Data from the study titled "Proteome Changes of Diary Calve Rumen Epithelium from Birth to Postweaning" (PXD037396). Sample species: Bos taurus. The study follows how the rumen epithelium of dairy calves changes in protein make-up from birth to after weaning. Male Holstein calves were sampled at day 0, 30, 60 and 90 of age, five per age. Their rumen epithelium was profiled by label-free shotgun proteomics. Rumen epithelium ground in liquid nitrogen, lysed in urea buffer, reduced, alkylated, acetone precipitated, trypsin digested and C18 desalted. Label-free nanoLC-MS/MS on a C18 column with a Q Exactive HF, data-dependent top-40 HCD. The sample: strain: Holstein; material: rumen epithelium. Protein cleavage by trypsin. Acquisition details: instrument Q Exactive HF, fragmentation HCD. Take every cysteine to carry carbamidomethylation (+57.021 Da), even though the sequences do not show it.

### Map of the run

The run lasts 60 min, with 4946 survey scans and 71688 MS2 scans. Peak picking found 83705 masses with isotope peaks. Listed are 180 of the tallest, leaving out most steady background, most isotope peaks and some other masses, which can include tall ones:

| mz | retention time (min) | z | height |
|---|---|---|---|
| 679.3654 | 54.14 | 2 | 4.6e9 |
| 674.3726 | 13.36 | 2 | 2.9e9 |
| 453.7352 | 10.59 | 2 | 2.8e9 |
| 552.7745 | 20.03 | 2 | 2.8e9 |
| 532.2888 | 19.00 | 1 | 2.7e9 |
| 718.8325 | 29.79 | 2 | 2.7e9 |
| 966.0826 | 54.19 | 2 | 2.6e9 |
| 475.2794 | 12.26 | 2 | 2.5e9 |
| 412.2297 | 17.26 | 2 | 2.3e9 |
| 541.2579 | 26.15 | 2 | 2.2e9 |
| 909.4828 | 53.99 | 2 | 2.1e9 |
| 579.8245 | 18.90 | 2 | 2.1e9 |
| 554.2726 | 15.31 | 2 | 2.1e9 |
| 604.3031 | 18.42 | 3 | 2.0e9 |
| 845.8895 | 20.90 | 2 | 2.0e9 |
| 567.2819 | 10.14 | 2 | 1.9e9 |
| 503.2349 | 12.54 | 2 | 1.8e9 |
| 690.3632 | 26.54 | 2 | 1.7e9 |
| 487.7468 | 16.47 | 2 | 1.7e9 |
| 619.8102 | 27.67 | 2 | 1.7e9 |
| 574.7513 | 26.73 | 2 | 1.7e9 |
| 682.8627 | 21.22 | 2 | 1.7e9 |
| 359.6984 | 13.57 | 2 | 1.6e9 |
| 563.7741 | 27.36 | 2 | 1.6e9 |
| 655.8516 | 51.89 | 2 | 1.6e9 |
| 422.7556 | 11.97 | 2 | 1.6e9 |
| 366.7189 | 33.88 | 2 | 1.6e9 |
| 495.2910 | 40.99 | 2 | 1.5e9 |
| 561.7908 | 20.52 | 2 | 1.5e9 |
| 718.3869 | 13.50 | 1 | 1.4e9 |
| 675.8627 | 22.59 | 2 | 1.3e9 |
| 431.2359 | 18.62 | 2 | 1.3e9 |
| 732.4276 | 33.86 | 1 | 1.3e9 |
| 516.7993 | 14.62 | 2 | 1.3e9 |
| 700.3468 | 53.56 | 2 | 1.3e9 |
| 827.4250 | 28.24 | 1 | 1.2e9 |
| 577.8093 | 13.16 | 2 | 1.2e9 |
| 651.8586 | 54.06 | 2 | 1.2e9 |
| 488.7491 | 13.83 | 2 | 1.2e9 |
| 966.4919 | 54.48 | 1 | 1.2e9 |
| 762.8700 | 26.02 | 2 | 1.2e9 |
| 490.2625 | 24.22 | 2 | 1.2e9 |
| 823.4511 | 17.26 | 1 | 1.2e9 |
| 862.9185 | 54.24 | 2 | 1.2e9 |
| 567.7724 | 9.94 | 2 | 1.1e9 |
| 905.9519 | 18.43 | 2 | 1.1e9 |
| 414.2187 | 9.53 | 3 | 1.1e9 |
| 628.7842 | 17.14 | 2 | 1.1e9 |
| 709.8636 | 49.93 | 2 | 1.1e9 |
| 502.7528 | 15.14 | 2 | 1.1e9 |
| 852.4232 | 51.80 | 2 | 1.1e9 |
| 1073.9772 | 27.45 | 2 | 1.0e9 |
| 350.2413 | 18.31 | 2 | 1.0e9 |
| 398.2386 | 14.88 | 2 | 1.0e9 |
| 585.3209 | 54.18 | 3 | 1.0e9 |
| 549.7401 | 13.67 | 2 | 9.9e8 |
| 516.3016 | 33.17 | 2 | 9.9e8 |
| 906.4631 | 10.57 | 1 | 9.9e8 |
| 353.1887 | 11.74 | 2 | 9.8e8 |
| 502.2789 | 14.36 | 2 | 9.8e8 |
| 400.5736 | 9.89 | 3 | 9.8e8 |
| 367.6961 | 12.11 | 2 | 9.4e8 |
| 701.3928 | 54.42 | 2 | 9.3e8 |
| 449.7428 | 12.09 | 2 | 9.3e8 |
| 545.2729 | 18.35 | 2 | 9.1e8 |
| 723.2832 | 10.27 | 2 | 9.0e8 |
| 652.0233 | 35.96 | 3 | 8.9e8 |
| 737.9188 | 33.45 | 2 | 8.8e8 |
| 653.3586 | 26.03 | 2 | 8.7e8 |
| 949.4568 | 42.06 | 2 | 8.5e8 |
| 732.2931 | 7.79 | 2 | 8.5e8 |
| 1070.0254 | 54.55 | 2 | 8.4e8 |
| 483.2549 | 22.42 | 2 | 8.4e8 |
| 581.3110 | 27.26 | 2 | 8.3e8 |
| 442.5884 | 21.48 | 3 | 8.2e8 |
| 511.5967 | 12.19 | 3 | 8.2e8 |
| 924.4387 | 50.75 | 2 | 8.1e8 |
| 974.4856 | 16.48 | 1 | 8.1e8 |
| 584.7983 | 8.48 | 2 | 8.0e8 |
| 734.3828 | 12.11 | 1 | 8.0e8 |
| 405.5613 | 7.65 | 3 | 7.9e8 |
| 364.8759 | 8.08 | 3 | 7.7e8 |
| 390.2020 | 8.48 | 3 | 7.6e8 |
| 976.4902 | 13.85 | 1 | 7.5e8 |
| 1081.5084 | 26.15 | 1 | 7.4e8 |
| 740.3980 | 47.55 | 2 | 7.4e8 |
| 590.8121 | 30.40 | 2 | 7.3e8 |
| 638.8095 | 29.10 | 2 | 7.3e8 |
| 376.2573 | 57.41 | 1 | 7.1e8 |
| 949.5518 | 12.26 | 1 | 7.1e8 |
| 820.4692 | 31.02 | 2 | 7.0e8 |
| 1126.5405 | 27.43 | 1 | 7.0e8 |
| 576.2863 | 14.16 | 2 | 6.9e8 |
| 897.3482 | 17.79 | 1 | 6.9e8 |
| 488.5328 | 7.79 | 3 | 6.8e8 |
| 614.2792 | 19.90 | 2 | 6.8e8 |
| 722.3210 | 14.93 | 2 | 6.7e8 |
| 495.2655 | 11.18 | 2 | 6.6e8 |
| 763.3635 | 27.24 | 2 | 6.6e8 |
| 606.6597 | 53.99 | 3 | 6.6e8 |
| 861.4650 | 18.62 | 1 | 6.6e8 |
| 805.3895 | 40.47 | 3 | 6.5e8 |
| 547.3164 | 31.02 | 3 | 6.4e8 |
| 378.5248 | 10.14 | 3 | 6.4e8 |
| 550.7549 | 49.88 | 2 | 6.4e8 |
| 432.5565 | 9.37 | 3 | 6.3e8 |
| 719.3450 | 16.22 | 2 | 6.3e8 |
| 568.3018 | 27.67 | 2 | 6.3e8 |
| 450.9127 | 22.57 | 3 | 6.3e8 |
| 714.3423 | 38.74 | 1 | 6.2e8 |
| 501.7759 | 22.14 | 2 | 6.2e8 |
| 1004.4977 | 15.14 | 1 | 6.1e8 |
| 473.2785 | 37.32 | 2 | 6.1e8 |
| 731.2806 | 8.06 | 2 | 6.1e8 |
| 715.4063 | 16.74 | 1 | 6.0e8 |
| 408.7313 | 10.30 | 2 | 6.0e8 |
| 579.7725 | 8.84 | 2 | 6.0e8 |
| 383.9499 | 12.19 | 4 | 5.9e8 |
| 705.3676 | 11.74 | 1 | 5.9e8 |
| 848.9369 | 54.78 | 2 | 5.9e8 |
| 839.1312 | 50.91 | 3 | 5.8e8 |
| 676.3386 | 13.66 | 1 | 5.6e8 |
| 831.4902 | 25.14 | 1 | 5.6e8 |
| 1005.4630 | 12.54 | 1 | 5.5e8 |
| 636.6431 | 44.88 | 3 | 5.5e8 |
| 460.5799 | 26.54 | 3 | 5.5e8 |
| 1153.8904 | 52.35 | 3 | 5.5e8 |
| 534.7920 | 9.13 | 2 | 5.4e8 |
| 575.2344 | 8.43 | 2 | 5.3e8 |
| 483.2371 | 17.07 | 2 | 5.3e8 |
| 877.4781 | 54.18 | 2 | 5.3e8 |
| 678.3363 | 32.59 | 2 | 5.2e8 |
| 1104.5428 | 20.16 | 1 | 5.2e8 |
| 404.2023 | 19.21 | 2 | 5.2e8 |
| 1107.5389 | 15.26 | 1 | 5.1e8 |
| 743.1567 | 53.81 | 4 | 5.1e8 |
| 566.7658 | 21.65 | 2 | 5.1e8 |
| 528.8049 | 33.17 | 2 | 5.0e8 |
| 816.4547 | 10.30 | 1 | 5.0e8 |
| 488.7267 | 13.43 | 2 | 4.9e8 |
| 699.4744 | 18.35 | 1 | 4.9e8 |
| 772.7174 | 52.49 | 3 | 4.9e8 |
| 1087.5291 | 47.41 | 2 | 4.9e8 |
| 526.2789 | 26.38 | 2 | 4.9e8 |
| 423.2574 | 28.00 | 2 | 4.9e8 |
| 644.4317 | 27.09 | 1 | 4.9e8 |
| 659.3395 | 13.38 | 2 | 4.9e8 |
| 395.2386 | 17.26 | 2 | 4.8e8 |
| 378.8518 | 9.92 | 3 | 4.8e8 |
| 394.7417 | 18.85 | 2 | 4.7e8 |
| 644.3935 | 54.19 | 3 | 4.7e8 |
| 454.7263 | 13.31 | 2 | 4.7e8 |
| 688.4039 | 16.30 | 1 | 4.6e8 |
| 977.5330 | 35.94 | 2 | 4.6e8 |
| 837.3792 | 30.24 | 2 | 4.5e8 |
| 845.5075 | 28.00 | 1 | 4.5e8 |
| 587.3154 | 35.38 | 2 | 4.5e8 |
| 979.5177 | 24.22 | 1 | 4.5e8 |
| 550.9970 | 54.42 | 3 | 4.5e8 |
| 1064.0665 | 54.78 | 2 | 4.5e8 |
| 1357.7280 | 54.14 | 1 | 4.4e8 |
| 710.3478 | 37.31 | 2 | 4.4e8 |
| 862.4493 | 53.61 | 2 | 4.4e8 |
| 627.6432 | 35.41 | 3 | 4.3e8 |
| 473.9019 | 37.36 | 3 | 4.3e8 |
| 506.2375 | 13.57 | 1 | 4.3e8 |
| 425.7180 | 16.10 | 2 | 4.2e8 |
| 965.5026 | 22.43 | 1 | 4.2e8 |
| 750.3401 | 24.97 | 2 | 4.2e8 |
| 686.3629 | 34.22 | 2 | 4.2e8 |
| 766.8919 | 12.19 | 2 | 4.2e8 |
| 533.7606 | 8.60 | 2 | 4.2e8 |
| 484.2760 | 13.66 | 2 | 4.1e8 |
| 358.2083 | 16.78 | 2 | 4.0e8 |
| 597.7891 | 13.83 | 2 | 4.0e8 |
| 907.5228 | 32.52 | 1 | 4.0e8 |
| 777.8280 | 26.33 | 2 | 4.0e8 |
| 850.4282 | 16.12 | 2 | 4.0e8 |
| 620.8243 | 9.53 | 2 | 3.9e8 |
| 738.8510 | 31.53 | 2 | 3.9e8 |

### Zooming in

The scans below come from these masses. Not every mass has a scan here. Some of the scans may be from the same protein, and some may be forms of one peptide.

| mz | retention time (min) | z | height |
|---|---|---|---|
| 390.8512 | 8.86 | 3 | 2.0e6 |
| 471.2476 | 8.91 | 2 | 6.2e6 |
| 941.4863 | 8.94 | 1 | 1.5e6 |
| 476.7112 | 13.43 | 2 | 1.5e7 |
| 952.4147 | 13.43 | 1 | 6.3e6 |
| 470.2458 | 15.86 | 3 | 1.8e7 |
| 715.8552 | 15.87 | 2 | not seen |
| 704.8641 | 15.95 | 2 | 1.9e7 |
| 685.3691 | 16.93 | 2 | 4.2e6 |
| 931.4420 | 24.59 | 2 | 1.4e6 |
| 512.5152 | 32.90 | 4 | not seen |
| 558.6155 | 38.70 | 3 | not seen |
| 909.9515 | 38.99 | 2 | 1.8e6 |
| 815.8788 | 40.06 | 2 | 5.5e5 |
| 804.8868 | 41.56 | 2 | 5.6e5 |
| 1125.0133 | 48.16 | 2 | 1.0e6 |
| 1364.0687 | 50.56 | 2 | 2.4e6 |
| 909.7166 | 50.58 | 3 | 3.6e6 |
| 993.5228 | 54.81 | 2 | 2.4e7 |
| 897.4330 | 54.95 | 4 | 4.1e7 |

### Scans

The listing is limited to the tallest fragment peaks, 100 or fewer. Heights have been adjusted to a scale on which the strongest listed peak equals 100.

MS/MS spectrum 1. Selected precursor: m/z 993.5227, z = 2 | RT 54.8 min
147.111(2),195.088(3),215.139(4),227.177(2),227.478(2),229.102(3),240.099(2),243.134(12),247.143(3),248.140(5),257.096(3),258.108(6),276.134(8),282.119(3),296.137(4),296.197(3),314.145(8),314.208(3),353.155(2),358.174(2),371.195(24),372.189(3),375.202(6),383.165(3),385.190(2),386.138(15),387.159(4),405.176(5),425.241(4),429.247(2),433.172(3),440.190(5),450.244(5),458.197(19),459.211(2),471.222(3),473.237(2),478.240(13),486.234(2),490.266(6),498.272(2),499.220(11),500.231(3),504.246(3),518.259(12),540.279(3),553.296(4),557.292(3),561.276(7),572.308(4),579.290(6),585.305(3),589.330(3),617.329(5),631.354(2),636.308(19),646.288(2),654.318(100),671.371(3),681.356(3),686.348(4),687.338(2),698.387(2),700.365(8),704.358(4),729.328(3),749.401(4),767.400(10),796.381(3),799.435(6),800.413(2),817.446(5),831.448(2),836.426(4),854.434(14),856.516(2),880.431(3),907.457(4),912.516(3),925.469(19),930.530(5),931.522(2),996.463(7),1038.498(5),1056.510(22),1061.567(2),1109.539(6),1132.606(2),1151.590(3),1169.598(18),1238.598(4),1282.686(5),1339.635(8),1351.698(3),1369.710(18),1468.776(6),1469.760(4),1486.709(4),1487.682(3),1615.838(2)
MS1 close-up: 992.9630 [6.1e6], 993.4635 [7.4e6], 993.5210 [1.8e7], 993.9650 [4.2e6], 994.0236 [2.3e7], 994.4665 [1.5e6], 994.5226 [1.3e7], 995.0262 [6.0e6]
Identified fragments: 314.15 (y3 +HTG) | 458.20 (y5 +SG) | 654.32 (y7 +PV) | 767.40 (y8 +I) | 854.43 (y9 +S) | 925.47 (y10 +A) | 1056.51 (y11 +M) | 1169.60 (y12 +L) | 585.31 (y12(2+)) | 1282.69 (y13 +L) | 1369.71 (y14 +S) | 1468.78 (y15 +V) | 1615.84 (y16 +F) | 243.13 (b2 +LE) | 371.20 (b3 +Q) | 518.26 (b4 +F) | 617.33 (b5 +V) | 704.36 (b6 +S) | 817.45 (b7 +L) | 930.53 (b8 +L) | 1061.57 (b9 +M) | 1132.61 (b10 +A) | 296.14 (y3-H2O) | 353.16 (y4-H2O) | 440.19 (y5-H2O) | 636.31 (y7-H2O) | 749.40 (y8-H2O) | 836.43 (y9-H2O) | 907.46 (y10-H2O) | 1038.50 (y11-H2O) | 1151.59 (y12-H2O) | 1351.70 (y14-H2O) | 686.35 (b6-H2O) | 687.34 (b6-NH3) | 799.44 (b7-H2O) | 800.41 (b7-NH3) | 912.52 (b8-H2O) | 215.14 (a2) | 490.27 (a4) | 589.33 (a5) | 195.09 (GH internal) | 227.18 (LL internal) | 240.10 (EQ-H2O internal) | 247.14 (FV internal) | 248.14 (QF-CO internal) | 258.11 (EQ internal) | 276.13 (QF internal) | 282.12 (SGH internal) | 296.20 (SLL-H2O internal) | 314.21 (SLL internal) | 375.20 (QFV internal) | 383.17 (SGHT internal) | 405.18 (EQF internal) | 478.24 (PVSGH internal) | 504.25 (EQFV internal) | 579.29 (PVSGHT internal)
Possible sequences:
1. LEQFVSLLMASIPVSGHTG (0.99)

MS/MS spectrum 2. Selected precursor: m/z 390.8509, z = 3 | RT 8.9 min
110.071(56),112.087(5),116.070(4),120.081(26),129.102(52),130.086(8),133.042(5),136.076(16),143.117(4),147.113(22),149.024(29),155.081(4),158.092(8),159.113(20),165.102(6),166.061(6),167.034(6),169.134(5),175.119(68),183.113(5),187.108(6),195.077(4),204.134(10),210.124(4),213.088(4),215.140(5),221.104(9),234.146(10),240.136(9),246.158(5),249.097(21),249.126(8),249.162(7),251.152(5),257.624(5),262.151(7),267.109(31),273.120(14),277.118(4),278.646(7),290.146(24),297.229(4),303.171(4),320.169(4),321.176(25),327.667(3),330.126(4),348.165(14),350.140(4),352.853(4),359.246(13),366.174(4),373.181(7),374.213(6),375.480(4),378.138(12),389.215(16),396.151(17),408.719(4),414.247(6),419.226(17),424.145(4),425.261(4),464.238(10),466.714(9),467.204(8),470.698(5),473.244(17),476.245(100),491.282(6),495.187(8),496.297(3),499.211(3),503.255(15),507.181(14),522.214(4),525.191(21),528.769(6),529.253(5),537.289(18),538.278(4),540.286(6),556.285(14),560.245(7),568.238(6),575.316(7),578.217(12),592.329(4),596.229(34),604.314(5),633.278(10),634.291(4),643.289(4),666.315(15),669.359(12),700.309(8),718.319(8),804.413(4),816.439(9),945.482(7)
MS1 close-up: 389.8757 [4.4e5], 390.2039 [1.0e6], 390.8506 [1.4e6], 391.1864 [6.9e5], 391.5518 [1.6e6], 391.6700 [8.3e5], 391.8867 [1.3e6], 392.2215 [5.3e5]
Identified fragments: 175.12 (y1 +R) | 290.15 (y2 +D) | 389.22 (y3 +V) | 476.25 (y4 +S) | 575.32 (y5 +V) | 267.11 (b2 +EH) | 396.15 (b3 +E) | 525.19 (b4 +E) | 596.23 (b5 +A) | 158.09 (y1-NH3) | 273.12 (y2-NH3) | 249.10 (b2-H2O) | 378.14 (b3-H2O) | 507.18 (b4-H2O) | 578.22 (b5-H2O) | 568.24 (a5) | 110.07 (immonium H) | 112.09 (immonium R-NH3)
Possible sequences:
1. EHEEAVSVDR (0.99)
Probably co-isolated: QVHPDTGISSK [z=3] - 147.11 (y1) | 234.15 (y2) | 321.18 (y3) | 491.28 (y5) | 592.33 (y6) | 804.41 (y8)

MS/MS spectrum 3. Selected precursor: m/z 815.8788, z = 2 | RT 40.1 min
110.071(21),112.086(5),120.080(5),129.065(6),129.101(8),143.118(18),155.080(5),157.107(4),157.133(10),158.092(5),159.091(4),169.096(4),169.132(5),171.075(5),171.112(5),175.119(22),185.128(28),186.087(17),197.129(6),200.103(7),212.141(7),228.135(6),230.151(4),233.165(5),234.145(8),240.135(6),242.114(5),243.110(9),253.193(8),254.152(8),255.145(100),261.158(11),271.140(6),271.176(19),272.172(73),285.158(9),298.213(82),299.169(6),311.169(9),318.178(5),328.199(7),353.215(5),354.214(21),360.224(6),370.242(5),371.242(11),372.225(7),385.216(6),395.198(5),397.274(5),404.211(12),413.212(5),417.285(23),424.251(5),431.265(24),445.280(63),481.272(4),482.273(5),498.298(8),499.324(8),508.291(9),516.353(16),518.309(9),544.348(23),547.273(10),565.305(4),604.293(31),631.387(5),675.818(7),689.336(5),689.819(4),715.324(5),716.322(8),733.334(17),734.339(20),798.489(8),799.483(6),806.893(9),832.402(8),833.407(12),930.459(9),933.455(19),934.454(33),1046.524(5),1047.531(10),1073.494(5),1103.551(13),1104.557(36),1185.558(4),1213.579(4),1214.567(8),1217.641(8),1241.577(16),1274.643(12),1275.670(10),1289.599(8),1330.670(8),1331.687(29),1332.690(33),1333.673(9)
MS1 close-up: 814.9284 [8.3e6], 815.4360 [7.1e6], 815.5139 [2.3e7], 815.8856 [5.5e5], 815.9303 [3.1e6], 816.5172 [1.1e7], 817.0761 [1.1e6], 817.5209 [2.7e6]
Identified fragments: none made
Possible sequences: no peptide assigned

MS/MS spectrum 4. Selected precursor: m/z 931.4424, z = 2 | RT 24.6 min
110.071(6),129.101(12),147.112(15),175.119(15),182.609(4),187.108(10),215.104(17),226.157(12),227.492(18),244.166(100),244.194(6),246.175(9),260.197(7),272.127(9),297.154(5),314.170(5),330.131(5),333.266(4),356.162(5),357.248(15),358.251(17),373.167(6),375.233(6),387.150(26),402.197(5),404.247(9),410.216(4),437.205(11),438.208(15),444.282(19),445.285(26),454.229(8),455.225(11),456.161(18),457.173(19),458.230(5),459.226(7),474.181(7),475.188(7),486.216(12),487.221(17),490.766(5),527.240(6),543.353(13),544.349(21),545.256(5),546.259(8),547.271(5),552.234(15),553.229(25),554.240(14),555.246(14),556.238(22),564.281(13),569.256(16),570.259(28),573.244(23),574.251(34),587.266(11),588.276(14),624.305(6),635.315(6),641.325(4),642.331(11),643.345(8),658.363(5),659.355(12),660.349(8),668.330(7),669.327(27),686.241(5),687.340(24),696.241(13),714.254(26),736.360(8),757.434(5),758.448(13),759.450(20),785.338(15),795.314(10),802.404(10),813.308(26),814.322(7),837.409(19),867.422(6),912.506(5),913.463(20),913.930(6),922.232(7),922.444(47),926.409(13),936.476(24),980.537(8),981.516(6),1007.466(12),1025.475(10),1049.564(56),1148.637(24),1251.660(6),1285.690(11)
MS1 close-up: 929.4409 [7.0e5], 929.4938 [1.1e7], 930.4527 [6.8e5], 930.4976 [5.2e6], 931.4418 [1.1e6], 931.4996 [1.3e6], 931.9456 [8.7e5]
Identified fragments: 147.11 (y1 +K) | 260.20 (y2 +L) | 404.25 (y4 +GS) | 564.28 (y5 +C) | 635.32 (y6 +A) | 736.36 (y7 +T) | 837.41 (y8 +T) | 936.48 (y9 +V) | 1049.56 (y10 +I) | 1148.64 (y11 +V) | 1285.69 (y12 +H) | 643.35 (y12(2+)) | 802.40 (y15(2+) +GCT) | 714.25 (b6) | 813.31 (b7 +V) | 926.41 (b8 +I) | 1025.48 (b9 +V) | 129.10 (y1-H2O) | 696.24 (b6-H2O) | 795.31 (b7-H2O) | 1007.47 (b9-H2O) | 922.44 (precursor-H2O(2+)) | 110.07 (immonium H)
Possible sequences:
1. EEGCTHVIVTTACGSLK (0.99)

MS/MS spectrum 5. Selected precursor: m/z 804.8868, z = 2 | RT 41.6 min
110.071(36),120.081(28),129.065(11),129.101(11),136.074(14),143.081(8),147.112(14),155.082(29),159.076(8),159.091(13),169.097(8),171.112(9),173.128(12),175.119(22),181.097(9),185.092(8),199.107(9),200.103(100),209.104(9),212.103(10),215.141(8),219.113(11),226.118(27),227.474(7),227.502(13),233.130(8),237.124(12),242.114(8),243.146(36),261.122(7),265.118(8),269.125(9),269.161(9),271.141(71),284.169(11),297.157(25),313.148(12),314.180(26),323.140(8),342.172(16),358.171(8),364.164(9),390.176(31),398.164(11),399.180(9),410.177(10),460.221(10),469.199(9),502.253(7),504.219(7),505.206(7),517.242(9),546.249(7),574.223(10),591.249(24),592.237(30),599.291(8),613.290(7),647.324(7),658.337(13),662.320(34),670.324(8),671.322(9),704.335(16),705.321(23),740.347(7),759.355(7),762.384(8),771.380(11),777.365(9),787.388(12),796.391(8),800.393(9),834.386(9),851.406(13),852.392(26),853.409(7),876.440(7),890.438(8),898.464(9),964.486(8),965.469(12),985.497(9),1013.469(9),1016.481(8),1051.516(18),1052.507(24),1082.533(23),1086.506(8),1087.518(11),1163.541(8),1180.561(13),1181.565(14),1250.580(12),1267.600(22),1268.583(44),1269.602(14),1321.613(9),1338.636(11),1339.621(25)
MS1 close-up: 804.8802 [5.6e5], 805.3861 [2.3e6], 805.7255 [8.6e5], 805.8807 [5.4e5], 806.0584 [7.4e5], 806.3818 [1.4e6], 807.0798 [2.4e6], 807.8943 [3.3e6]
Identified fragments: 390.18 (y3 +HAY) | 504.22 (y4 +N) | 591.25 (y5 +S) | 704.34 (y6 +I) | 851.41 (y7 +F) | 964.49 (y8 +L) | 1051.52 (y9 +S) | 1180.56 (y10 +E) | 1267.60 (y11 +S) | 1338.64 (y12 +A) | 129.07 (b2 +AG) | 200.10 (b3 +A) | 271.14 (b4 +A) | 342.17 (b5 +A) | 574.22 (y5-NH3) | 834.39 (y7-NH3) | 1163.54 (y10-NH3) | 1250.58 (y11-NH3) | 1321.61 (y12-NH3) | 740.35 (b9-H2O) | 1339.62 (b14-NH3) | 670.32 (b14-NH3(2+)) | 243.15 (a4) | 314.18 (a5) | 410.18 (SNHA internal) | 110.07 (immonium H) | 120.08 (immonium F) | 136.07 (immonium Y) | 1181.57 (y10 isotope)
Possible sequences:
1. AGAAASESLFISNHAY (0.99)

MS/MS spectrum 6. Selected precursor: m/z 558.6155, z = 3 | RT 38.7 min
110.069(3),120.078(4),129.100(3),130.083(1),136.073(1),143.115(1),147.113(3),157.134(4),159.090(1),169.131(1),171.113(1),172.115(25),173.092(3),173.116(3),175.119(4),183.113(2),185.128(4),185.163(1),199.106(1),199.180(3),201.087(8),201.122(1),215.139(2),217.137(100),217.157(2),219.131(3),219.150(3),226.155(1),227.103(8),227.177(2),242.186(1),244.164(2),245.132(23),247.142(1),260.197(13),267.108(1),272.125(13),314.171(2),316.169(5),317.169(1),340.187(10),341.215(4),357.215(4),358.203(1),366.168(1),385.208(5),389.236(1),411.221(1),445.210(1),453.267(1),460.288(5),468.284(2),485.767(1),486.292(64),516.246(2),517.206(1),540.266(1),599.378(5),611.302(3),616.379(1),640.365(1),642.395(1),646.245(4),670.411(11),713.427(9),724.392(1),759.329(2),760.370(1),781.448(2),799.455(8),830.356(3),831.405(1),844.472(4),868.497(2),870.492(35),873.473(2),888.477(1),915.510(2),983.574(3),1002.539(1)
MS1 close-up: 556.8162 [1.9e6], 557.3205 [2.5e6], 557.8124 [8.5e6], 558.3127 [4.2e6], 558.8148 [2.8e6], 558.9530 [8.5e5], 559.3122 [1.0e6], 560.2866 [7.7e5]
Identified fragments: 175.12 (y1 +R) | 460.29 (y4 +TAL) | 642.40 (y6 +T(-h2o)V) | 713.43 (y7 +A) | 357.22 (y7(2+)) | 844.47 (y8 +M) | 915.51 (y9 +A) | 517.21 (b4) | 646.25 (b5 +E) | 759.33 (b6 +I) | 830.36 (b7 +A) | 110.07 (immonium H) | 136.07 (immonium Y)
Possible sequences:
1. YSHEEIAMAT(-h2o)VTALR (0.40)

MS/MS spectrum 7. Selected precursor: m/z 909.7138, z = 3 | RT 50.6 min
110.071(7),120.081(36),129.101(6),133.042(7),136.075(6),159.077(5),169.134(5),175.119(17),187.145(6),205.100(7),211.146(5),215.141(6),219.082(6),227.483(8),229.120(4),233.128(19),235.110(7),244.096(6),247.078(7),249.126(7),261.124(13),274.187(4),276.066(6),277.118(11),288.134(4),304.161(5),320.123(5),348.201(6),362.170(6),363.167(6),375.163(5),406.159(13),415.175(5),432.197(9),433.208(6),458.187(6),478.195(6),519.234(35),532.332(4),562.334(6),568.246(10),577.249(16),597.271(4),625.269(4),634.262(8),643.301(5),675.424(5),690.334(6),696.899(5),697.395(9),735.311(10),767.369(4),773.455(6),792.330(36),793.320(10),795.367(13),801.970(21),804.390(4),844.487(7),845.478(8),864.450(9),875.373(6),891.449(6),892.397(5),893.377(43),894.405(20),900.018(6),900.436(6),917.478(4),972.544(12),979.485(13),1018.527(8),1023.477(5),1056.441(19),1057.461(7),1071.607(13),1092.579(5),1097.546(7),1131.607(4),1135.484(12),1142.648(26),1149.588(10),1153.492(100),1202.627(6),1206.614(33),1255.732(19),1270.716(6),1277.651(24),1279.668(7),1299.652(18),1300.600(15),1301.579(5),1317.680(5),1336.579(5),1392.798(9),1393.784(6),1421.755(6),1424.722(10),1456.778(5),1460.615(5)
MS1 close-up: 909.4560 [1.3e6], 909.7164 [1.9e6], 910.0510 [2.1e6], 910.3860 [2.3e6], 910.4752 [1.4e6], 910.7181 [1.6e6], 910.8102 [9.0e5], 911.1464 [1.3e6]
Identified fragments: 175.12 (y1 +R) | 432.20 (y3 +PC) | 519.23 (y4 +S) | 634.26 (y5 +D) | 735.31 (y6 +T) | 792.33 (y7 +G) | 893.38 (y8 +T) | 1056.44 (y9 +Y) | 1153.49 (y10 +P) | 577.25 (y10(2+)) | 235.11 (b2 +YA) | 363.17 (b3 +Q) | 478.20 (b4 +D) | 625.27 (b5 +F) | 795.37 (b7 +GL) | 1023.48 (b9 +VE) | 415.18 (y3-NH3) | 875.37 (y8-H2O) | 568.25 (y10-H2O(2+)) | 1135.48 (b10-NH3) | 597.27 (a5) | 767.37 (a7) | 320.12 (DFG internal) | 362.17 (PYT internal) | 433.21 (DFGL internal) | 120.08 (immonium F) | 133.04 (immonium C(cam)) | 136.08 (immonium Y)
Possible sequences:
1. YAQDFGLVEEDCFPYTGTDSPCR (0.99)
Probably co-isolated: FGTSFAGGLDYNELAVR [z=2] - 274.19 (y2) | 979.49 (y8) | 1149.59 (y10) | 1206.61 (y11) | 1277.65 (y12) | 1424.72 (y13)

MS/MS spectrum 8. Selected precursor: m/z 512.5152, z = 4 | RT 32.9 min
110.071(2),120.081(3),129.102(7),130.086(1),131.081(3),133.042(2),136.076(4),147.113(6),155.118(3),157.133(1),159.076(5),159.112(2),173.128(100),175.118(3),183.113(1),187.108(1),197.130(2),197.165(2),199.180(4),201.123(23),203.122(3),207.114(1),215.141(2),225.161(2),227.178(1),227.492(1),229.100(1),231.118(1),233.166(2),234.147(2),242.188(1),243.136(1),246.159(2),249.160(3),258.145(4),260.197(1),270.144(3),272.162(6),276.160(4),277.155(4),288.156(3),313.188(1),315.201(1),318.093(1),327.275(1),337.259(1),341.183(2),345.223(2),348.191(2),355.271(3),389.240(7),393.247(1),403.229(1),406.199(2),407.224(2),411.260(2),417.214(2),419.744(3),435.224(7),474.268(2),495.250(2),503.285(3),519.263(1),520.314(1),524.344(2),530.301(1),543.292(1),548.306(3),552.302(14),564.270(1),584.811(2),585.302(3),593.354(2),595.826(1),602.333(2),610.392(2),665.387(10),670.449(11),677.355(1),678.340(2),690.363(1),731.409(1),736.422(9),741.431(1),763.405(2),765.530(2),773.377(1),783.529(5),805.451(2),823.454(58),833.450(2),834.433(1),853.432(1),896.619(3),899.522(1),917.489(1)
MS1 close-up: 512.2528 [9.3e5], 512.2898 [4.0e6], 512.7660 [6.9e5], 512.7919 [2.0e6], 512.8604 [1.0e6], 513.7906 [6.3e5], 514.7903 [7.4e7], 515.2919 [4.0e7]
Identified fragments: 175.12 (y1 +R) | 246.16 (y2 +A) | 345.22 (y3 +V) | 474.27 (y4 +E) | 602.33 (y5 +Q) | 227.18 (b2 +LI) | 731.41 (b6) | 917.49 (b7 +W) | 543.29 (b9(2+) +PA) | 585.30 (y5-NH3) | 584.81 (b10-H2O(2+)) | 199.18 (a2) | 110.07 (immonium H)
Possible sequences:
1. LIMVHHWPATVCQEVAR (0.90)
2. SLFNGVPDRAMEQVNELK (0.05)
The evidence is split between these peptides.

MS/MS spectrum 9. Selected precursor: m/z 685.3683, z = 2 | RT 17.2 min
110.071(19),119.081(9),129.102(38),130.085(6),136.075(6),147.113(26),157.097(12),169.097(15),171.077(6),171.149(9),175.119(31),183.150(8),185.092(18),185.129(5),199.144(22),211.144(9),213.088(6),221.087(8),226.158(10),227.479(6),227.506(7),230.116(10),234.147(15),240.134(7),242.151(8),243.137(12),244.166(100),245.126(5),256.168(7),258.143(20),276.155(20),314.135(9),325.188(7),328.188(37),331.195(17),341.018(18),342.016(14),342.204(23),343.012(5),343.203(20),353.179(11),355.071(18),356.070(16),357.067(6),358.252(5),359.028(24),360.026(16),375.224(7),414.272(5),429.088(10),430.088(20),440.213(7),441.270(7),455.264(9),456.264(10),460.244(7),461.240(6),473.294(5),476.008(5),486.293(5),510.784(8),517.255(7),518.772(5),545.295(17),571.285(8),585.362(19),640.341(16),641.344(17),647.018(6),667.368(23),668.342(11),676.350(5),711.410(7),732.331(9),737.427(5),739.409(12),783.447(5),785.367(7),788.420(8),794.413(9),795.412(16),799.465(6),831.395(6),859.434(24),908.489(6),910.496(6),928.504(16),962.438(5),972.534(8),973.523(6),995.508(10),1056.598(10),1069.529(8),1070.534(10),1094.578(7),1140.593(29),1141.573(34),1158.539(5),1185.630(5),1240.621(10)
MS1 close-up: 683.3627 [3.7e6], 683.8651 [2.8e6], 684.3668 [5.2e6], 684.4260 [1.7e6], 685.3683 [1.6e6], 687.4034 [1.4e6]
Identified fragments: 147.11 (y1 +K) | 276.16 (y2 +E) | 375.22 (y3 +V) | 585.36 (y5 +PL) | 799.47 (y7 +DV) | 928.50 (y8 +E) | 1056.60 (y9 +K) | 1185.63 (y10 +E) | 185.09 (b2 +SP) | 314.14 (b3 +E) | 785.37 (b7) | 995.51 (b9 +PL) | 1094.58 (b10 +V) | 129.10 (y1-H2O) | 130.09 (y1-NH3) | 258.14 (y2-H2O) | 910.50 (y8-H2O) | 157.10 (a2) | 676.35 (precursor-H2O(2+))
Possible sequences:
1. SPEKEDVPLVEK (0.99)

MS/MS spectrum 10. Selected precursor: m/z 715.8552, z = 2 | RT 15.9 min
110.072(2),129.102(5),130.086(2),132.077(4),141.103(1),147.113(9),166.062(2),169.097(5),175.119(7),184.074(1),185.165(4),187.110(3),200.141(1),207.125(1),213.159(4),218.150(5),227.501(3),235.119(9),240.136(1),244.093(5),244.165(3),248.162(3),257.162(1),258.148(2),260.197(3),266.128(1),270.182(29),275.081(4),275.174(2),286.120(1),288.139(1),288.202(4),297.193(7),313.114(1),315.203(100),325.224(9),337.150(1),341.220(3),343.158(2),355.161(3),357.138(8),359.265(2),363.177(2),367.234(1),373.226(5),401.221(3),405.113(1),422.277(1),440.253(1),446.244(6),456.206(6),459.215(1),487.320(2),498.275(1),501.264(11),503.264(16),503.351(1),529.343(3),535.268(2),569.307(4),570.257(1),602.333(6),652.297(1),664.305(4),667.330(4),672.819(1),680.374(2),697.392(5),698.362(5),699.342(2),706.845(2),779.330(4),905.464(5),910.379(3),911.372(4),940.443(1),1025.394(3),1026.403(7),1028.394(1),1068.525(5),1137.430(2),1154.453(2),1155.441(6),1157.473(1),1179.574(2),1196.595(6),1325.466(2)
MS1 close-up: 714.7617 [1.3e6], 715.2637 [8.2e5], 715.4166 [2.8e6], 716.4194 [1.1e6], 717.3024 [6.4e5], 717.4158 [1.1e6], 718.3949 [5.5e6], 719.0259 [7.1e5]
Identified fragments: 147.11 (y1 +K) | 275.17 (y2 +Q) | 905.46 (y8) | 1068.53 (y9 +Y) | 1196.60 (y10 +Q) | 667.33 (y11(2+) +H) | 235.12 (b2 +PH) | 363.18 (b3 +Q) | 503.26 (b9(2+)) | 129.10 (y1-H2O) | 130.09 (y1-NH3) | 257.16 (y2-H2O) | 258.15 (y2-NH3) | 1179.57 (y10-NH3) | 570.26 (b10-NH3(2+)) | 207.13 (a2) | 706.85 (precursor-H2O(2+)) | 110.07 (immonium H)
Possible sequences:
1. PHQYPALTPEQK, carrying a sodium ion in place of a proton (+21.982 Da) at an undetermined site (0.90)

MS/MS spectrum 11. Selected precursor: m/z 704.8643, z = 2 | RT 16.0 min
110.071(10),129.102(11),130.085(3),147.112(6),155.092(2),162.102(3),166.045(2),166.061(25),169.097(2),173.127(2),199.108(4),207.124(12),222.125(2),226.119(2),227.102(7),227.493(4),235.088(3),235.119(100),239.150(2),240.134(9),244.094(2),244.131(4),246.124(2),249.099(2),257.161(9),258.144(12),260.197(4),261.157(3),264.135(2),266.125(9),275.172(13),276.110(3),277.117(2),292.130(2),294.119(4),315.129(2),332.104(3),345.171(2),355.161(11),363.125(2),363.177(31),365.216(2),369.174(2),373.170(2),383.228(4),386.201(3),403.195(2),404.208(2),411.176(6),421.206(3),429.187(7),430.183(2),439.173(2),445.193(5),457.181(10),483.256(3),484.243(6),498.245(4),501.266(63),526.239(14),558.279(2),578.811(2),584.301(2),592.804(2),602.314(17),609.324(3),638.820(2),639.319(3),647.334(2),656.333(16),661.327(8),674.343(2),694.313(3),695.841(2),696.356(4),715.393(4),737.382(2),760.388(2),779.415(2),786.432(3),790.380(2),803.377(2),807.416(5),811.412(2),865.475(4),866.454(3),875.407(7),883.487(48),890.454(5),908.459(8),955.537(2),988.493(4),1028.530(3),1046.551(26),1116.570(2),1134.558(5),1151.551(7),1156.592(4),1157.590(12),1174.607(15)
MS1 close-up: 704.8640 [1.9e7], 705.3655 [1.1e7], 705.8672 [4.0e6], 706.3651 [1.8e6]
Against scan 10, this peptide measures about 21.98 Da lighter. Shared peaks include that scan's b2, b3, y1 and y2. Shifted by that mass, divided by the ion's charge: that scan's y8 to 883.49, y9 to 1046.55, y10 to 1174.61, y11(2+) to 656.33.
Identified fragments: 147.11 (y1 +K) | 275.17 (y2 +Q) | 404.21 (y3 +E) | 501.27 (y4 +P) | 602.31 (y5 +T) | 715.39 (y6 +L) | 786.43 (y7 +A) | 883.49 (y8 +P) | 1046.55 (y9 +Y) | 1174.61 (y10 +Q) | 656.33 (y11(2+) +H) | 235.12 (b2 +PH) | 363.18 (b3 +Q) | 526.24 (b4 +Y) | 807.42 (b7 +PAL) | 908.46 (b8 +T) | 1134.56 (b10 +PE) | 129.10 (y1-H2O) | 130.09 (y1-NH3) | 257.16 (y2-H2O) | 258.14 (y2-NH3) | 386.20 (y3-H2O) | 483.26 (y4-H2O) | 484.24 (y4-NH3) | 584.30 (y5-H2O) | 865.48 (y8-H2O) | 866.45 (y8-NH3) | 1028.53 (y9-H2O) | 1156.59 (y10-H2O) | 1157.59 (y10-NH3) | 578.81 (y10-H2O(2+)) | 647.33 (y11-H2O(2+)) | 345.17 (b3-H2O) | 790.38 (b7-NH3) | 890.45 (b8-H2O) | 988.49 (b9-NH3) | 207.12 (a2) | 498.25 (a4) | 779.42 (a7) | 696.36 (precursor-NH3(2+)) | 169.10 (PA internal) | 199.11 (TP internal) | 227.10 (PE internal) | 264.14 (QY-CO internal) | 266.13 (HQ internal) | 292.13 (QY internal) | 355.16 (PEQ internal) | 383.23 (PALT internal) | 429.19 (HQY internal) | 609.32 (PALTPE internal) | 110.07 (immonium H)
Possible sequences:
1. PHQYPALTPEQK (0.99)

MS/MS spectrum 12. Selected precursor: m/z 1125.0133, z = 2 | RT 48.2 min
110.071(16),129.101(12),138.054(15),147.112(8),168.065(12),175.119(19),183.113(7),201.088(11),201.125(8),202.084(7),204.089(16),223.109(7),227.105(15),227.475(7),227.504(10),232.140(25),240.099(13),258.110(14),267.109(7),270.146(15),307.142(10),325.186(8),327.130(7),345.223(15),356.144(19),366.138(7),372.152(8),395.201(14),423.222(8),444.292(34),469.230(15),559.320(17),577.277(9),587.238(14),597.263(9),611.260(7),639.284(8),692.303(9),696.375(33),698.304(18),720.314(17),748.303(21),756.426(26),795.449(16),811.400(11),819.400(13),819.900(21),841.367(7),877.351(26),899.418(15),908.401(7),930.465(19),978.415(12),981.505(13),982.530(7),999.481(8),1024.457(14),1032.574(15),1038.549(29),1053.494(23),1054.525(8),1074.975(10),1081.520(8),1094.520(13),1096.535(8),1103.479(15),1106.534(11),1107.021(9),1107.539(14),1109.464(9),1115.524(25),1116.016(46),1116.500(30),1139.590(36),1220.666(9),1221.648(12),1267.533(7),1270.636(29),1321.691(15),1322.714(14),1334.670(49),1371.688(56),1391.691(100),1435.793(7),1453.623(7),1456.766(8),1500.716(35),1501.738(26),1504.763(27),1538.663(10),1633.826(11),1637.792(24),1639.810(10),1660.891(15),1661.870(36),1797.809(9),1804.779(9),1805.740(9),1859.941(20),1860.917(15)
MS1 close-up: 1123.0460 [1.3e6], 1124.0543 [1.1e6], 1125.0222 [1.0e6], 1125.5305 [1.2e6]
Identified fragments: 175.12 (y1 +R) | 232.14 (y2 +G) | 345.22 (y3 +L) | 444.29 (y4 +V) | 559.32 (y5 +D) | 696.38 (y6 +H) | 795.45 (y7 +V) | 1038.55 (y9 +GW) | 1139.59 (y10 +T) | 1270.64 (y11 +M) | 1371.69 (y12 +T) | 1500.72 (y13 +E) | 1637.79 (y14 +H) | 819.40 (y14(2+)) | 1797.81 (y15 +C) | 899.42 (y15(2+)) | 1024.46 (y17(2+) +SY) | 1074.98 (y18(2+) +T) | 201.13 (b2 +VT) | 611.26 (b5 +SYC) | 748.30 (b6 +H) | 877.35 (b7 +E) | 978.42 (b8 +T) | 1267.53 (b11 +MTG) | 183.11 (b2-H2O) | 270.15 (b3-H2O) | 720.31 (a6) | 1115.52 (precursor-H2O(2+)) | 1116.02 (precursor-NH3(2+)) | 110.07 (immonium H) | 819.90 (y14(2+) isotope)
Possible sequences:
1. VTSYCHETMTGWVHDVLGR selected as M+1 (0.99)

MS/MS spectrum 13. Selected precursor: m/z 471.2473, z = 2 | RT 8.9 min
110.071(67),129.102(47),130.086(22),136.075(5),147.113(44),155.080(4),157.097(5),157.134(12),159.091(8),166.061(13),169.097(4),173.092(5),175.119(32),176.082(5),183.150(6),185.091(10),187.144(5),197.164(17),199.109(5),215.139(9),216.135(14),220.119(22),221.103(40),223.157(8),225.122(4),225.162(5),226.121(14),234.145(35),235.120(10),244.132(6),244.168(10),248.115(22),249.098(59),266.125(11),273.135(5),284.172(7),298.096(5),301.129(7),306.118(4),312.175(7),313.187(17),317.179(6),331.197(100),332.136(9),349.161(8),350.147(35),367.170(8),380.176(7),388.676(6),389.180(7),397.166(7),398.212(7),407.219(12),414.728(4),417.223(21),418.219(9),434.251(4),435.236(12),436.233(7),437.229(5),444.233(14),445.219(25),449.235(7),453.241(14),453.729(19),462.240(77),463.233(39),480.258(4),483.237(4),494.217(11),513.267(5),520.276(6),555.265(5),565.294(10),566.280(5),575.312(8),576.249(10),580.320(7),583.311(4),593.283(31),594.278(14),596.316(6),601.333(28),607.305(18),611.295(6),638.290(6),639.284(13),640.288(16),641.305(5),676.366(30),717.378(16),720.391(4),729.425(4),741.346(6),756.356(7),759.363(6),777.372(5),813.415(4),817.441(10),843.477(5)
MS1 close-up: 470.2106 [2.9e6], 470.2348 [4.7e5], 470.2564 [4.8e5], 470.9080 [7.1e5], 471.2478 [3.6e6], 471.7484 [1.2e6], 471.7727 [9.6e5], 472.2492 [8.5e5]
Identified fragments: 147.11 (y1 +K) | 234.15 (y2 +S) | 331.20 (y3 +P) | 462.24 (y4 +M) | 575.31 (y5 +I) | 676.37 (y6 +T) | 813.42 (y7 +H) | 407.22 (y7(2+)) | 266.13 (b2 +QH) | 367.17 (b3 +T) | 480.26 (b4 +I) | 611.30 (b5 +M) | 129.10 (y1-H2O) | 130.09 (y1-NH3) | 216.14 (y2-H2O) | 313.19 (y3-H2O) | 444.23 (y4-H2O) | 445.22 (y4-NH3) | 398.21 (y7-H2O(2+)) | 248.12 (b2-H2O) | 249.10 (b2-NH3) | 349.16 (b3-H2O) | 350.15 (b3-NH3) | 463.23 (b4-NH3) | 593.28 (b5-H2O) | 594.28 (b5-NH3) | 777.37 (b7-H2O) | 157.10 (PS-CO internal) | 185.09 (PS internal) | 187.14 (TI-CO internal) | 215.14 (TI internal) | 483.24 (HTIM internal) | 110.07 (immonium H)
Possible sequences:
1. QHTIMPSK (0.99)

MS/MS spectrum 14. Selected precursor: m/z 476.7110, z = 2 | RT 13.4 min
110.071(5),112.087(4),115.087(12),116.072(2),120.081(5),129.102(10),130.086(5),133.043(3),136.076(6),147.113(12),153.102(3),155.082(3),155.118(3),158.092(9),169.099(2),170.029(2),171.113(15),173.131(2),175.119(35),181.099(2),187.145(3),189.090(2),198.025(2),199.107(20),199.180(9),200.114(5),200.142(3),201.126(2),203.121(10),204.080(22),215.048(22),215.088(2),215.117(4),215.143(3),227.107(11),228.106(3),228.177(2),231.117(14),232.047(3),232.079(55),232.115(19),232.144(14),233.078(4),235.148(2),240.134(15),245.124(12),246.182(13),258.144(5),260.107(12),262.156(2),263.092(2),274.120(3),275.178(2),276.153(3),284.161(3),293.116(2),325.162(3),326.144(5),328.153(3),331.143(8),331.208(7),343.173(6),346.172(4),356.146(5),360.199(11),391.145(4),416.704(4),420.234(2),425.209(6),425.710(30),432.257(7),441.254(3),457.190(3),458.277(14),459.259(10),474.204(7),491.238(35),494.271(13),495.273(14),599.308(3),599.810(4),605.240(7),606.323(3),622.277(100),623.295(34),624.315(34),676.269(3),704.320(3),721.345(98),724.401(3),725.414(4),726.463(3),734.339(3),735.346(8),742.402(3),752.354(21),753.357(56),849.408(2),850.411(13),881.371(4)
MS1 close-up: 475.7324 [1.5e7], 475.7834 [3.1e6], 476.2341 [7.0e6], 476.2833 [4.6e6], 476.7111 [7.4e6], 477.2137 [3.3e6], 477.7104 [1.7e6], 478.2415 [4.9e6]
Identified fragments: 175.12 (y1 +R) | 232.14 (y2 +G) | 360.20 (y3 +Q) | 491.24 (y4 +M) | 622.28 (y5 +M) | 721.35 (y6 +V) | 881.37 (y7 +C) | 232.08 (b2 +AC) | 331.14 (b3 +V) | 158.09 (y1-NH3) | 215.12 (y2-NH3) | 343.17 (y3-NH3) | 474.20 (y4-NH3) | 704.32 (y6-NH3) | 204.08 (a2) | 391.15 (CVM internal) | 112.09 (immonium R-NH3) | 133.04 (immonium C(cam))
Possible sequences:
1. ACVMMQGR (0.99)
Probably co-isolated: TPEEYVGR [z=2] - 199.11 (b2) | 328.15 (b3) | 331.21 (y3) | 457.19 (b4) | 494.27 (y4) | 752.35 (y6) | 849.41 (y7)

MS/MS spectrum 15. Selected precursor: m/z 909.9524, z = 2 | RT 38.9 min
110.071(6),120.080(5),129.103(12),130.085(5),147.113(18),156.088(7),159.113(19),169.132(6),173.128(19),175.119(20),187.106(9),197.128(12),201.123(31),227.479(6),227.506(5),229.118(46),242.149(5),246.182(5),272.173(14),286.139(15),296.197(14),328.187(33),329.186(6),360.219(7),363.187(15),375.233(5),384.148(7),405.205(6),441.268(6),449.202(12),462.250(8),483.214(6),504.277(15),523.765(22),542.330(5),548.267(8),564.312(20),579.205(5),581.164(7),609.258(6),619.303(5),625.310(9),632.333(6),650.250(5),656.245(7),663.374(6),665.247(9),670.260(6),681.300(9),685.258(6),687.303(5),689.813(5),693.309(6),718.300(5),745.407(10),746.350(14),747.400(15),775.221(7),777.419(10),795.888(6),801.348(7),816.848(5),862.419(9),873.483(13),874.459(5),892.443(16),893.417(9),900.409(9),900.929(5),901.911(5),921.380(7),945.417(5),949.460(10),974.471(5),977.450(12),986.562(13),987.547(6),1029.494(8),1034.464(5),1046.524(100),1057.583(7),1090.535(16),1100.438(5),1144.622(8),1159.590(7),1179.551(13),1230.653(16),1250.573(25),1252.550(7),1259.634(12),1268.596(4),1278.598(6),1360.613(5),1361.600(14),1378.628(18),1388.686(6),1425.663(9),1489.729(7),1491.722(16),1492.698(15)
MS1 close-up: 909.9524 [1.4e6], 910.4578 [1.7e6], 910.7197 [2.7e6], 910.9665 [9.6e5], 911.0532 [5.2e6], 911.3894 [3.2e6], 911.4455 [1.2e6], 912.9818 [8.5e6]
Identified fragments: 175.12 (y1 +R) | 375.23 (y3 +SI) | 504.28 (y4 +E) | 619.30 (y5 +D) | 747.40 (y6 +K) | 862.42 (y7 +D) | 977.45 (y8 +D) | 1090.54 (y9 +L) | 1250.57 (y10 +C) | 1378.63 (y11 +Q) | 689.81 (y11(2+)) | 1491.72 (y12 +L) | 746.35 (y12(2+)) | 795.89 (y13(2+) +V) | 229.12 (b2 +DL) | 328.19 (b3 +V) | 441.27 (b4 +L) | 1360.61 (y11-H2O) | 1361.60 (y11-NH3) | 681.30 (y11-NH3(2+)) | 201.12 (a2) | 900.93 (precursor-H2O(2+))
Possible sequences:
1. DLVLQCLDDKDESIR (0.99)

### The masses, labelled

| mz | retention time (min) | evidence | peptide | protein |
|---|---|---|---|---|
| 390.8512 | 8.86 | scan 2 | EHEEAVSVDR | MTAP |
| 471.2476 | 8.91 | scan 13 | QHTIMPSK | MTAP |
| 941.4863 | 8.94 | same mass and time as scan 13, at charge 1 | QHTIMPSK | MTAP |
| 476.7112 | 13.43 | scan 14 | ACVMMQGR | PNP |
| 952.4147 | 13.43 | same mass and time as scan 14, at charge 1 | ACVMMQGR | PNP |
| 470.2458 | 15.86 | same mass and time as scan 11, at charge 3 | PHQYPALTPEQK | ALDOA |
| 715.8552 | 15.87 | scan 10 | PHQYPALTPEQK and a sodium ion in place of a proton (+21.982 Da), position not fixed by the fragments | ALDOA |
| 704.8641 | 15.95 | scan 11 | PHQYPALTPEQK | ALDOA |
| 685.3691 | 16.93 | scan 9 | SPEKEDVPLVEK | AP3D1 |
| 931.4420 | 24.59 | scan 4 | EEGCTHVIVTTACGSLK | MTAP |
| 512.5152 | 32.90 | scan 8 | LIMVHHWPATVCQEVAR | RNASET2 |
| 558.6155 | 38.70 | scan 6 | YSHEEIAMAT(-h2o)VTALR (only a guess) | ALDOA, if the peptide is right |
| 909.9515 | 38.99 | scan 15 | DLVLQCLDDKDESIR | AP3D1 |
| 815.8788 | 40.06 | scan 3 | no label | - |
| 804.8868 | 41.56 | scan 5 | AGAAASESLFISNHAY | ALDOA |
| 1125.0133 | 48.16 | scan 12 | VTSYCHETMTGWVHDVLGR selected as M+1 | CTSC |
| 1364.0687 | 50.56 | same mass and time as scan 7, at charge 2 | YAQDFGLVEEDCFPYTGTDSPCR | CTSC |
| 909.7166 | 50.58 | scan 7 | YAQDFGLVEEDCFPYTGTDSPCR | CTSC |
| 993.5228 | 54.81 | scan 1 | LEQFVSLLMASIPVSGHTG | PNP |
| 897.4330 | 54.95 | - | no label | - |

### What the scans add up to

- Scans 1 and 14: 2 peptides of Purine nucleoside phosphorylase (PNP, P55859). These scans cover residues 77-84 and 271-289 of its 289 residues.
- Scans 2, 4 and 13: 3 peptides of S-methyl-5'-thioadenosine phosphorylase (MTAP, Q3MHF7). These scans cover residues 64-71, 83-99 and 226-235 of its 283 residues.
- Scans 5, 10 and 11: 2 peptides of Fructose-bisphosphate aldolase (ALDOA, A0ABI0NJ70). These scans cover residues 83-94 and 430-445 of its 445 residues. Scan 6 may belong here too.
- Scans 7 and 12: 2 peptides of Dipeptidyl peptidase 1 (CTSC, Q3ZCJ8). These scans cover residues 114-132 and 310-332 of its 463 residues.
- Scans 9 and 15: 2 peptides of AP-3 complex subunit delta-1 (AP3D1, Q865S1). These scans cover residues 343-357 and 829-840 of its 1207 residues.